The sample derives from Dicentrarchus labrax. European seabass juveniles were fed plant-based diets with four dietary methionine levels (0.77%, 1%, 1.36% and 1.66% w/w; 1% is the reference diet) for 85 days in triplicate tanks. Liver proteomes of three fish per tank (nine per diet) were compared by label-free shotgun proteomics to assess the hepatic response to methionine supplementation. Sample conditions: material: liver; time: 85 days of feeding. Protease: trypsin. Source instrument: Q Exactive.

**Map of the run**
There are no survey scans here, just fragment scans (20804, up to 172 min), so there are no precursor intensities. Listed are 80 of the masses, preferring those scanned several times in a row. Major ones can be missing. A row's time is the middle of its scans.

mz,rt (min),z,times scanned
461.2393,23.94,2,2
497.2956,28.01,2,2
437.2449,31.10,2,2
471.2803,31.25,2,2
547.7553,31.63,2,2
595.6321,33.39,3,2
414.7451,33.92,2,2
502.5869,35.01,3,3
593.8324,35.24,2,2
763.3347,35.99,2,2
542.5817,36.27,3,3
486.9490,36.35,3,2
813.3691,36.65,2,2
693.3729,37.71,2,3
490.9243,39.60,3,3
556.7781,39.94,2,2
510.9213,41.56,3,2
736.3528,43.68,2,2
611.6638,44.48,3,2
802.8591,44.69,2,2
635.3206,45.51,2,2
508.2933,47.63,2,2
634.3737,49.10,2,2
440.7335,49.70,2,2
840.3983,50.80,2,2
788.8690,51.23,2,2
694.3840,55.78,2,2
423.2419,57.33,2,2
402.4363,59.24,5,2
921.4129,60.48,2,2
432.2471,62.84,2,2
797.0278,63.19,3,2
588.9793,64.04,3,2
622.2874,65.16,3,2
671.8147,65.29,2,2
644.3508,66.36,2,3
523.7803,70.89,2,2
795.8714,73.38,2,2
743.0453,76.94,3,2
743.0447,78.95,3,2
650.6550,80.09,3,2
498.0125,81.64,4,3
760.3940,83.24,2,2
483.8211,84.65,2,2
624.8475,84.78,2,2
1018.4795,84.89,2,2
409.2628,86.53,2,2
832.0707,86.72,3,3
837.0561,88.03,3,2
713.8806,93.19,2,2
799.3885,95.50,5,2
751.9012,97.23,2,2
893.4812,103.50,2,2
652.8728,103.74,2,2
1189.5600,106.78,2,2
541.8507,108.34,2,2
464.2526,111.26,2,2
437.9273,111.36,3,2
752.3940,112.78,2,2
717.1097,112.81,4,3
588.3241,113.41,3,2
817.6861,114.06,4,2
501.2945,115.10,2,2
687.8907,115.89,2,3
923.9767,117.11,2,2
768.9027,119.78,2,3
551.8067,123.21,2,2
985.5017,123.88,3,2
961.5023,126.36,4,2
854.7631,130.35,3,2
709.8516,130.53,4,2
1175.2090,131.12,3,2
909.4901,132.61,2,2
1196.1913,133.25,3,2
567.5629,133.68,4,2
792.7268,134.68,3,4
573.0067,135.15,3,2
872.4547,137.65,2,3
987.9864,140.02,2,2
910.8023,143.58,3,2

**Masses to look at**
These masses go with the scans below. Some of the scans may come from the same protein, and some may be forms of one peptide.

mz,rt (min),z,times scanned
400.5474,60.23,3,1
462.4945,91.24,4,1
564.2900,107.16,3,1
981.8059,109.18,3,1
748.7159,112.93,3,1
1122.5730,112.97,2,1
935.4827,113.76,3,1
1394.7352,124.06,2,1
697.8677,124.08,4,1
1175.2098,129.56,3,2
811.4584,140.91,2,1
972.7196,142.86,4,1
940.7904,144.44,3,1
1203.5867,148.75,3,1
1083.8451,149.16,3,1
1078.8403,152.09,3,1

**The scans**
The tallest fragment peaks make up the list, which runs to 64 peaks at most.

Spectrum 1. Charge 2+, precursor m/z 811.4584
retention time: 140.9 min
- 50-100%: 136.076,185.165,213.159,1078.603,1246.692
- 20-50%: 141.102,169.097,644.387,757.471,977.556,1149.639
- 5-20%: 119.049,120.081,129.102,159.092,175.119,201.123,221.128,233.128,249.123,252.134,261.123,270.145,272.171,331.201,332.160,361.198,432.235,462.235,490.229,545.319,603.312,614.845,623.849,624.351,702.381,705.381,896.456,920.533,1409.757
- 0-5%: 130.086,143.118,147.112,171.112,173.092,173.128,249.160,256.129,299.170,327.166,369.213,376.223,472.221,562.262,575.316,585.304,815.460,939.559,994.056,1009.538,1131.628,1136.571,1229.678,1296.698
Peptide: VLYPATGYLVLAWR
Certainty: confident
Source protein: Fatty acid synthase (A0A8C4H7N3)
What each peak is:
136.08,Y immonium
141.10,PA-CO internal
159.09,W immonium
169.10,PA internal
173.09,AT internal
175.12,y1
185.17,a2
213.16,b2
233.13,YP-CO internal
252.13,PAT-H2O internal
261.12,YP internal
270.15,PAT internal
327.17,PATG internal
332.16,YPA internal
361.20,y2
376.22,b3
432.24,y3
490.23,PATGY internal
545.32,y4
603.31,PATGYL internal
614.85,y11-H2O^2+
623.85,y11^2+
624.35,y11^2+ isotope
644.39,y5
702.38,b7
705.38,y12^2+
757.47,y6
920.53,y7
977.56,y8
1078.60,y9
1131.63,y10-H2O
1149.64,y10
1246.69,y11
1409.76,y12

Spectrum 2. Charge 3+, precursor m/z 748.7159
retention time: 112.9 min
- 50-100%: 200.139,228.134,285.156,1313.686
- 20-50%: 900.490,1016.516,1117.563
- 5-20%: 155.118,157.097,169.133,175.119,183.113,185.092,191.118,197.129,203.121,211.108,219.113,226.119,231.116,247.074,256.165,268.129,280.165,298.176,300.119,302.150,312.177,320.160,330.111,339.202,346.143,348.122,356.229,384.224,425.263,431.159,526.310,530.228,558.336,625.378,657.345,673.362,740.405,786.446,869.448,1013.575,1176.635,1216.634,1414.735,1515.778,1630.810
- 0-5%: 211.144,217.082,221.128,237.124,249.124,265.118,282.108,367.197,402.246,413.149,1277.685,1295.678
Peptide: NLGVVMDTTPVTFEDVTIHR
Certainty: confident
Source protein: Fatty acid synthase (A0A8C4H7N3)
What each peak is:
157.10,GV internal
169.13,PV-CO internal
175.12,y1
197.13,PV internal
200.14,a2
203.12,VM-CO internal
211.11,b2-NH3
217.08,DT internal
221.13,TF-CO internal
228.13,b2
231.12,VM internal
247.07,MD internal
249.12,TF internal
256.17,GVV internal
268.13,b3-NH3
280.17,TPV-H2O internal
285.16,b3
298.18,TPV internal
312.18,y2
330.11,MDT-H2O internal
346.14,VMD internal
348.12,MDT internal
356.23,a4
367.20,b4-NH3
384.22,b4
425.26,y3
526.31,y4
625.38,y5
657.35,y11^2+
740.41,y6
869.45,y7
1016.52,y8
1117.56,y9
1216.63,y10
1295.68,y11-H2O
1313.69,y11
1414.74,y12
1515.78,y13
1630.81,y14

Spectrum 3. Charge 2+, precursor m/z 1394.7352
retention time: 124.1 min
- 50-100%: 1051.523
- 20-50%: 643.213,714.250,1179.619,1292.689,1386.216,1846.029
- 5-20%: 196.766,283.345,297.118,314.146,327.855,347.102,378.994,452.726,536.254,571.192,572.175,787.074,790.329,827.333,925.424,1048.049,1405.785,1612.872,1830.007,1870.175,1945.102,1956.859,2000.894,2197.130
Peptide: QGQC(cam)DAALVGGVNLLLKPNTSVQFMK
Certainty: probable
Source protein: Fatty acid synthase (A0A8C4H7N3)
What each peak is:
297.12,b3-NH3
314.15,b3
347.10,C(cam)DA internal
536.25,y4-NH3
571.19,b5-H2O
572.18,b5-NH3
643.21,b6-NH3
714.25,b7-NH3
827.33,b8-NH3
925.42,b9-H2O
1051.52,y9
1179.62,y10
1386.22,prec-NH3^2+
1405.79,y12
1846.03,y17
1945.10,y18

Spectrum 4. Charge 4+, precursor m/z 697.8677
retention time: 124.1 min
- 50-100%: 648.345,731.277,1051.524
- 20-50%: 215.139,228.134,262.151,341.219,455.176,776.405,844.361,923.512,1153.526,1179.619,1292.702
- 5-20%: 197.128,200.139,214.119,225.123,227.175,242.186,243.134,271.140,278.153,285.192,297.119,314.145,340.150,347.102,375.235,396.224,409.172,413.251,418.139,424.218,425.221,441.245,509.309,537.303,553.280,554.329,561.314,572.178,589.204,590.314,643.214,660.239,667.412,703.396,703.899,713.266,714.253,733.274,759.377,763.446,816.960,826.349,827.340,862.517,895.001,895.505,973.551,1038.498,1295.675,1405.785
The same neutral mass as scan 3, at another charge and at about the same time. Recurring here: scan 3's b3, y9, y10 and y12.
Peptide: QGQC(cam)DAALVGGVNLLLKPNTSVQFMK
Certainty: confident
Source protein: Fatty acid synthase (A0A8C4H7N3)
What each peak is:
200.14,NL-CO internal
214.12,VN internal
227.18,LL internal
228.13,NL internal
242.19,LK internal
271.14,GVN internal
278.15,y2
297.12,b3-NH3
314.15,b3
341.22,NLL internal
347.10,C(cam)DA internal
418.14,C(cam)DAA internal
425.22,y3
441.25,KPNT internal
553.28,y4
572.18,b5-NH3
589.20,b5
590.31,y10^2+
643.21,b6-NH3
660.24,b6
703.40,y12^2+
703.90,y12^2+ isotope
713.27,b7-H2O
714.25,b7-NH3
731.28,b7
816.96,y14^2+
826.35,b8-H2O
827.34,b8-NH3
844.36,b8
895.00,y16^2+
895.51,y16^2+ isotope
923.51,y17^2+
1051.52,y9
1179.62,y10
1292.70,y11
1405.79,y12

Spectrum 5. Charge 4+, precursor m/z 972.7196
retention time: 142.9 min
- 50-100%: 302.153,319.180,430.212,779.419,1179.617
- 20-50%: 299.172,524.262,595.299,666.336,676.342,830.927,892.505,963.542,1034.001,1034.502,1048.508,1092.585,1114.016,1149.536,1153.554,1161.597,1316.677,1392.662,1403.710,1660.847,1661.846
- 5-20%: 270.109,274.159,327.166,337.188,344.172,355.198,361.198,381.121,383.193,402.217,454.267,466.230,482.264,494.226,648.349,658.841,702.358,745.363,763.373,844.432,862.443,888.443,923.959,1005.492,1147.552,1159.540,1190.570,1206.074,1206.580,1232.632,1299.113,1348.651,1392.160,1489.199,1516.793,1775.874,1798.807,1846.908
Peptide: MGLQPDGIVGHSVGELAC(cam)GYADGSLSHSEAILAAYWR
Certainty: confident
Source protein: Fatty acid synthase (A0A8C4H7N3)
What each peak is:
270.11,PDG internal
274.16,a3
299.17,GLQ internal
302.15,b3
344.17,y2-NH3
361.20,y2
381.12,C(cam)GY internal
383.19,PDGI internal
402.22,a4
430.21,b4
482.26,PDGIV internal
524.26,y3
595.30,y4
658.84,y11^2+
666.34,y5
702.36,y12^2+
779.42,y6
830.93,y15^2+
888.44,y16^2+
892.51,y7
923.96,y17^2+
963.54,y8
1005.49,y18^2+
1034.00,y19^2+
1034.50,y19^2+ isotope
1092.59,y9
1114.02,y20^2+
1149.54,y21^2+
1153.55,y33^3+
1161.60,y10-H2O
1179.62,y10
1206.07,y22^2+
1206.58,y22^2+ isotope
1299.11,y24^2+
1316.68,y11
1392.16,y26^2+
1392.66,y26^2+ isotope
1403.71,y12
1489.20,y28^2+
1516.79,y13
1660.85,y15
1661.85,b17
1775.87,y16
1846.91,y17

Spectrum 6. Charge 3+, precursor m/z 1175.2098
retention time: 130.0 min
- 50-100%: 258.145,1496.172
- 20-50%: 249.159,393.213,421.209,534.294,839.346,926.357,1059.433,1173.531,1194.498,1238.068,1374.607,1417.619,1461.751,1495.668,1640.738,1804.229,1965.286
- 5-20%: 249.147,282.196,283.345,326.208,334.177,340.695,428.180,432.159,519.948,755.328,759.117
Peptide: TGVYIGVSGSEAGEAFSRDPEELLGYSMTGC(cam)QR
Certainty: probable
Source protein: Fatty acid synthase (A0A8C4H7N3)
What each peak is:
258.15,b3
334.18,YIG internal
393.21,a4
421.21,b4
534.29,b5
839.35,y7
1059.43,y9
1173.53,y20^2+
1417.62,y26^2+
1495.67,y28^2+
1640.74,y14

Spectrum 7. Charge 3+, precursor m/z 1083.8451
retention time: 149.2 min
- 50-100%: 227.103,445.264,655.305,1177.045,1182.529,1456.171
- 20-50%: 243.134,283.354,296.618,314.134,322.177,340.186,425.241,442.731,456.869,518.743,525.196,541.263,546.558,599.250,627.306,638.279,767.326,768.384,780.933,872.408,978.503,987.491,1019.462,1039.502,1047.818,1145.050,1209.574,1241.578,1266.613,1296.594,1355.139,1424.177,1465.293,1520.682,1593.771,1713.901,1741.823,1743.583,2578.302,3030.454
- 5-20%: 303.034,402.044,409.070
Peptide: LPESNNLEEFWENLLNGVDM(ox)VTEDNRR
Certainty: probable
Source protein: Fatty acid synthase (A0A8C4H7N3)
What each peak is:
314.13,PES internal
322.18,b3-H2O
340.19,b3
445.26,y3
518.74,y8^2+
541.26,b5
627.31,a6
638.28,b6-NH3
655.31,b6
768.38,b7
872.41,y7-NH3
1019.46,y8-NH3
1145.05,y19-CH4SO^2+
1177.05,y19^2+
1209.57,y20-CH4SO^2+
1241.58,y20^2+
1355.14,y22^2+

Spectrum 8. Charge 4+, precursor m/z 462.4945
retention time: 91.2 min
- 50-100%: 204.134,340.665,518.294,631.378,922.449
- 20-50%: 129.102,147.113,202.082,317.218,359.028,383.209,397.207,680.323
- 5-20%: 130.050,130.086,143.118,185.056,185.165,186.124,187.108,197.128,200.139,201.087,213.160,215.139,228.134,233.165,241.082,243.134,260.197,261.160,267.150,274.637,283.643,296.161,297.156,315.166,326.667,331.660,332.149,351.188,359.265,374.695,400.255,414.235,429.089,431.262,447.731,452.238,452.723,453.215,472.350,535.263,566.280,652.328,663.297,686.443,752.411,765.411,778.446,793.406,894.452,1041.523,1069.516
Peptide: RGHTNNLEFFLSNIGK
Certainty: confident
Source protein: Fatty acid synthase (A0A8C4H7N3)
What each peak is:
129.10,y1-H2O
130.09,y1-NH3
147.11,y1
186.12,y2-H2O
187.11,y2-NH3
200.14,NL-CO internal
202.08,SN internal
204.13,y2
215.14,LE-CO internal
228.13,NL internal
233.17,FL-CO internal
243.13,LE internal
261.16,FL internal
274.64,b5-H2O^2+
283.64,b5^2+
297.16,LSN-H2O internal
315.17,LSN internal
317.22,y3
331.66,b6-H2O^2+
332.15,b6-NH3^2+
340.67,b6^2+
351.19,b3
397.21,b7^2+
414.24,y4-NH3
431.26,y4
452.24,b4
452.72,b8-H2O^2+
453.22,b8-NH3^2+
518.29,y5
535.26,b9^2+
566.28,b5
631.38,y6
652.33,a6
663.30,b6-NH3
680.32,b6
765.41,a7
778.45,y7
793.41,b7
894.45,a8
922.45,b8
1041.52,a9
1069.52,b9

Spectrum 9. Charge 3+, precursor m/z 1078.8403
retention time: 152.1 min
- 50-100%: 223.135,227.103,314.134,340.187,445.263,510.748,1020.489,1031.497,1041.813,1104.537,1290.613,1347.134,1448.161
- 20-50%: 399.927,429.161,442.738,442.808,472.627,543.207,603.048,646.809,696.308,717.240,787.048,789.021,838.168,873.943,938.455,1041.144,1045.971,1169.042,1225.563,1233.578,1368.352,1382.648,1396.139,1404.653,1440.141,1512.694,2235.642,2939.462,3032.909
Peptide: LPESN(deam)NLEEFWENLLNGVDMVTEDNRR
Certainty: probable
Source protein: Fatty acid synthase (A0A8C4H7N3)
What each peak is:
223.14,y3^2+
227.10,PE internal
314.13,PES internal
340.19,b3
429.16,PESN(deam) internal
445.26,y3
510.75,y8^2+
543.21,PESN(deam)N internal
1020.49,y8
1041.14,y26^3+
1104.54,y18^2+
1169.04,y19^2+
1233.58,y20^2+
1347.13,y22^2+
1396.14,y23-NH3^2+
1404.65,y23^2+
1448.16,y24^2+
1512.69,y25^2+

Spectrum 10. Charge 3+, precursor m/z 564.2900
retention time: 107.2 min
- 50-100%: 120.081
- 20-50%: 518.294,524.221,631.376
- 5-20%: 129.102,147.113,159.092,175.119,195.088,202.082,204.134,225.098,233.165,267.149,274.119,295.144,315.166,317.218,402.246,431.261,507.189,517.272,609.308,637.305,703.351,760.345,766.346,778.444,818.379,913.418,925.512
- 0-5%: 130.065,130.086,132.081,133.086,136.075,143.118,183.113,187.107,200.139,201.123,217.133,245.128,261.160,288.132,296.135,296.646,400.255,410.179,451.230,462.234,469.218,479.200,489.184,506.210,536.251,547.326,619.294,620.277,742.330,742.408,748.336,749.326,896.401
Against scan 8, the neutral mass is about 156.10 Da lighter. The peaks in common include scan 8's y1, y2, y3, y4, y5, y6 and y7. Shifted by that mass: that scan's b3 to 195.09 (b2 here), b4 to 296.14 (b3 here), b5 to 410.18 (b4 here), b6 to 524.22 (b5 here), b7 to 637.31 (b6 here).
Peptide: GHTNNLEFFLSNIGK
Certainty: confident
Source protein: Fatty acid synthase (A0A8C4H7N3)
What each peak is:
120.08,F immonium
129.10,y1-H2O
130.09,y1-NH3
147.11,y1
183.11,LS-H2O internal
187.11,y2-NH3
195.09,b2
201.12,LS internal
202.08,SN internal
204.13,y2
233.17,FL-CO internal
261.16,FL internal
267.15,FF-CO internal
295.14,FF internal
296.14,b3
315.17,LSN internal
317.22,y3
410.18,b4
431.26,y4
462.23,FLSN internal
506.21,b5-H2O
507.19,b5-NH3
518.29,y5
524.22,b5
609.31,a6
619.29,b6-H2O
620.28,b6-NH3
631.38,y6
637.31,b6
748.34,b7-H2O
749.33,b7-NH3
766.35,b7
778.44,y7
913.42,b8
925.51,y8

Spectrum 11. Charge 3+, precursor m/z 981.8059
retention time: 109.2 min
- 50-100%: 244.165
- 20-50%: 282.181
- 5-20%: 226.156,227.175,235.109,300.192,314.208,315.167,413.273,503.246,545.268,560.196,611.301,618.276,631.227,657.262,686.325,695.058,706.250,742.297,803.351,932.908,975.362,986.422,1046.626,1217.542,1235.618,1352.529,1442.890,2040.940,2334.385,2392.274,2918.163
Peptide: VSILEDAALDSFHSQISQQAANDSGDPK
Certainty: probable
Source protein: Fatty acid synthase (A0A8C4H7N3)
What each peak is:
226.16,y2-H2O
227.18,IL internal
235.11,SF internal
244.17,y2
282.18,b3-H2O
300.19,b3
314.21,SIL internal
413.27,b4
503.25,y5
618.28,y6
803.35,y8
1217.54,y12

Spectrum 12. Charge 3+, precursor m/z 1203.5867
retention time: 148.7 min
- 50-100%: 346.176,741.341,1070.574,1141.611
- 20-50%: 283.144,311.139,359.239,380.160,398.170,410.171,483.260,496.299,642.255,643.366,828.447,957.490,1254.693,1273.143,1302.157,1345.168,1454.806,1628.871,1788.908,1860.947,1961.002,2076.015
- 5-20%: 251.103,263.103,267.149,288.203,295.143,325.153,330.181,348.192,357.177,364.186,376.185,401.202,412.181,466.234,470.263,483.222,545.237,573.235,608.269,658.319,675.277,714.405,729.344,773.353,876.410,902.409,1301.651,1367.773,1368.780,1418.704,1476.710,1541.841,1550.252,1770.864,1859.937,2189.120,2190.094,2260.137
Peptide: LSYFFDFSGPSTAIDTAC(cam)SSSLLALENAFHAIR
Certainty: confident
Source protein: Fatty acid synthase (A0A8C4H7N3)
What each peak is:
251.10,SY internal
263.10,FD internal
267.15,FF-CO internal
283.14,YF-CO internal
288.20,y2
295.14,FF internal
311.14,YF internal
346.18,b3-H2O
357.18,LEN internal
359.24,y3
364.19,b3
380.16,SYF-H2O internal
398.17,SYF internal
401.20,TAID internal
410.17,FFD internal
470.26,PSTAI internal
496.30,y4
545.24,SYFF internal
573.24,YFFD internal
643.37,y5
658.32,b5
714.41,y6
773.35,b6
828.45,y7
902.41,b7-H2O
957.49,y8
1070.57,y9
1141.61,y10
1254.69,y11
1273.14,y24^2+
1301.65,y25^2+
1302.16,y25^2+ isotope
1345.17,y26^2+
1367.77,y12
1368.78,y12 isotope
1418.70,y27^2+
1454.81,y13
1541.84,y14
1628.87,y15
1788.91,y16
1859.94,y17
1860.95,y17 isotope
1961.00,y18
2076.02,y19
2189.12,y20
2260.14,y21

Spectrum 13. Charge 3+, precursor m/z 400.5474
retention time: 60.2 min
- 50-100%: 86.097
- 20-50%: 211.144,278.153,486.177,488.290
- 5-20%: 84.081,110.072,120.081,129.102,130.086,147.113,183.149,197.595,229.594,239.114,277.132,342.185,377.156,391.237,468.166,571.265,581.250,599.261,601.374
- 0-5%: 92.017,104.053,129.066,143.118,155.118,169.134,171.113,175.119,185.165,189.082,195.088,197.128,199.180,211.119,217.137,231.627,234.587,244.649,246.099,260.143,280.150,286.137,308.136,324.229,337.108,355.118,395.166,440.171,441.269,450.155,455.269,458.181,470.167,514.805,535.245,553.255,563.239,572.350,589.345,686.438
Peptide: HTC(cam)SILPLMK
Certainty: confident
Source protein: Fatty acid synthase (A0A8C4H7N3)
What each peak is:
84.08,K-NH3 immonium
86.10,L/I immonium
104.05,M immonium
110.07,H immonium
129.10,y1-H2O
130.09,y1-NH3
147.11,y1
183.15,LP-CO internal
211.12,a2
211.14,LP internal
234.59,b4-H2O^2+
239.11,b2
244.65,y4^2+
260.14,y2-H2O
278.15,y2
324.23,ILP internal
342.19,PLM internal
391.24,y3
455.27,LPLM internal
458.18,a4
468.17,b4-H2O
486.18,b4
488.29,y4
571.27,a5
581.25,b5-H2O
599.26,b5
601.37,y5

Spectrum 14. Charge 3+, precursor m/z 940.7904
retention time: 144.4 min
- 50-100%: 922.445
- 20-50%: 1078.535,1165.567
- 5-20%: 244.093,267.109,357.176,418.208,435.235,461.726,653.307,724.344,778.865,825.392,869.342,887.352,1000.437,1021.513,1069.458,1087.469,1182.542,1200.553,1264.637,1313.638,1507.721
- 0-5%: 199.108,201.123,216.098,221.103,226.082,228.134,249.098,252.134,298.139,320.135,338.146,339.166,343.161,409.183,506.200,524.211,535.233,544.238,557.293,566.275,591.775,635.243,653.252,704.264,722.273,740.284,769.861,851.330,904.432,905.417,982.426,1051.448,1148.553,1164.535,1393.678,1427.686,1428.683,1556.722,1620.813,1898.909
Peptide: EHAADESFLSLLNEVSGVPTASMPYR
Certainty: confident
Source protein: Fatty acid synthase (A0A8C4H7N3)
What each peak is:
199.11,PT internal
201.12,LS internal
216.10,NE-CO internal
226.08,NE-H2O internal
228.13,LN internal
244.09,NE internal
249.10,b2-H2O
267.11,b2
320.14,b3-H2O
338.15,b3
339.17,LNE-H2O internal
343.16,NEV internal
357.18,LNE internal
409.18,b4
418.21,y3-NH3
435.24,y3
461.73,y8^2+
506.20,b5-H2O
524.21,b5
535.23,b10-H2O^2+
544.24,b10^2+
566.28,y4
591.78,b11-H2O^2+
635.24,b6-H2O
653.25,b6
653.31,y5
722.27,b7-H2O
724.34,y6
740.28,b7
769.86,b14-H2O^2+
778.87,b14^2+
825.39,y7
869.34,b8-H2O
887.35,b8
904.43,y8-H2O
905.42,y8-NH3
922.45,y8
982.43,b9-H2O
1000.44,b9
1021.51,y9
1069.46,b10-H2O
1078.54,y10
1087.47,b10
1165.57,y11
1182.54,b11-H2O
1200.55,b11
1264.64,y12
1313.64,b12
1393.68,y13
1427.69,b13
1428.68,b13 isotope
1507.72,y14
1556.72,b14
1620.81,y15
1898.91,b18

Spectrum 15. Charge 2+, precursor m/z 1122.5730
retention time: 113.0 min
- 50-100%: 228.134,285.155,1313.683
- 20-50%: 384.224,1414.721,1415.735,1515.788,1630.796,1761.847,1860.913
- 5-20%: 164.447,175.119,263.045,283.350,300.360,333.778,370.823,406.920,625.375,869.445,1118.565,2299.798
Same neutral mass as scan 2, in a different charge state and at about the same time. The peaks in common include that scan's b4, y1, y5, y7, y11, y12, y13 and y14.
Peptide: NLGVVMDTTPVTFEDVTIHR
Certainty: confident
Source protein: Fatty acid synthase (A0A8C4H7N3)
What each peak is:
175.12,y1
228.13,b2
285.16,b3
384.22,b4
625.38,y5
869.45,y7
1313.68,y11
1414.72,y12
1415.74,y12 isotope
1515.79,y13
1630.80,y14
1761.85,y15
1860.91,y16

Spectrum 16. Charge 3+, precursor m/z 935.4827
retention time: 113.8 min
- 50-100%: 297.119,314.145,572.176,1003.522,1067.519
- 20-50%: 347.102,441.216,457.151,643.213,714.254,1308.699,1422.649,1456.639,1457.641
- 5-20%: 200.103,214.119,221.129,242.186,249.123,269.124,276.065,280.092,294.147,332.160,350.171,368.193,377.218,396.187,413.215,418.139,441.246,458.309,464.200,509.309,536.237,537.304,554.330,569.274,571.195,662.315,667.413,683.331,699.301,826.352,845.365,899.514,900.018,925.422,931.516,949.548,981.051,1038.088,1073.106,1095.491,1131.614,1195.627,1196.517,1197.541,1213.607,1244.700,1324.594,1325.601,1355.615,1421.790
Against scan 4, this peptide measures about 15.98 Da heavier. Shared peaks include that scan's b3. Moved by the same mass: scan 4's y3 to 441.22, y4 to 569.27, y9 to 1067.52, y10 to 1195.63, y11 to 1308.70.
Peptide: QGQC(cam)DAALVGGVNLLLKPNTSVQFM(ox)K
Certainty: probable
Source protein: Fatty acid synthase (A0A8C4H7N3)
What each peak is:
214.12,VN internal
242.19,LK internal
276.07,C(cam)D internal
294.15,y2
297.12,b3-NH3
314.15,b3
347.10,C(cam)DA internal
377.22,y3-CH4SO
418.14,C(cam)DAA internal
441.22,y3
441.25,KPNT internal
457.15,b4-NH3
569.27,y4
571.20,b5-H2O
572.18,b5-NH3
643.21,b6-NH3
714.25,b7-NH3
826.35,b8-H2O
899.51,y17-CH4SO^2+
900.02,y17-CH4SO^2+ isotope
925.42,b9-H2O
931.52,y17^2+
981.05,y18^2+
1003.52,y9-CH4SO
1067.52,y9
1073.11,y20^2+
1131.61,y10-CH4SO
1195.63,y10
1244.70,y11-CH4SO
1308.70,y11
1421.79,y12

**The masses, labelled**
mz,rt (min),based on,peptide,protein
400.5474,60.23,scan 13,HTC(cam)SILPLMK,Fatty acid synthase (A0A8C4H7N3)
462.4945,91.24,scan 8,RGHTNNLEFFLSNIGK,Fatty acid synthase (A0A8C4H7N3)
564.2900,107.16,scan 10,GHTNNLEFFLSNIGK,Fatty acid synthase (A0A8C4H7N3)
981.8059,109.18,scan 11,VSILEDAALDSFHSQISQQAANDSGDPK,Fatty acid synthase (A0A8C4H7N3)
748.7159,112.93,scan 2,NLGVVMDTTPVTFEDVTIHR,Fatty acid synthase (A0A8C4H7N3)
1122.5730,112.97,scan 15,NLGVVMDTTPVTFEDVTIHR,Fatty acid synthase (A0A8C4H7N3)
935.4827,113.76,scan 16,QGQC(cam)DAALVGGVNLLLKPNTSVQFM(ox)K,Fatty acid synthase (A0A8C4H7N3)
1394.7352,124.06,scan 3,QGQC(cam)DAALVGGVNLLLKPNTSVQFMK,Fatty acid synthase (A0A8C4H7N3)
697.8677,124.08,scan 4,QGQC(cam)DAALVGGVNLLLKPNTSVQFMK,Fatty acid synthase (A0A8C4H7N3)
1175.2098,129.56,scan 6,TGVYIGVSGSEAGEAFSRDPEELLGYSMTGC(cam)QR,Fatty acid synthase (A0A8C4H7N3)
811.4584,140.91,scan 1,VLYPATGYLVLAWR,Fatty acid synthase (A0A8C4H7N3)
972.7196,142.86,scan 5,MGLQPDGIVGHSVGELAC(cam)GYADGSLSHSEAILAAYWR,Fatty acid synthase (A0A8C4H7N3)
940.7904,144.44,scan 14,EHAADESFLSLLNEVSGVPTASMPYR,Fatty acid synthase (A0A8C4H7N3)
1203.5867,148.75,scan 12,LSYFFDFSGPSTAIDTAC(cam)SSSLLALENAFHAIR,Fatty acid synthase (A0A8C4H7N3)
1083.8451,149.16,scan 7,LPESNNLEEFWENLLNGVDM(ox)VTEDNRR,Fatty acid synthase (A0A8C4H7N3)
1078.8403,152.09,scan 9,LPESN(deam)NLEEFWENLLNGVDMVTEDNRR,Fatty acid synthase (A0A8C4H7N3)

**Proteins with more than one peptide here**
- Scans 1, 2, 3, 4, 5, 6, 7, 8, 9, 10, 11, 12, 13, 14, 15 and 16: 12 peptides of Fatty acid synthase (A0A8C4H7N3). These scans cover residues 13-39, 105-137, 144-202, 443-468, 547-583, 754-779, 862-875, 880-899 and 936-963 of its 2495 residues.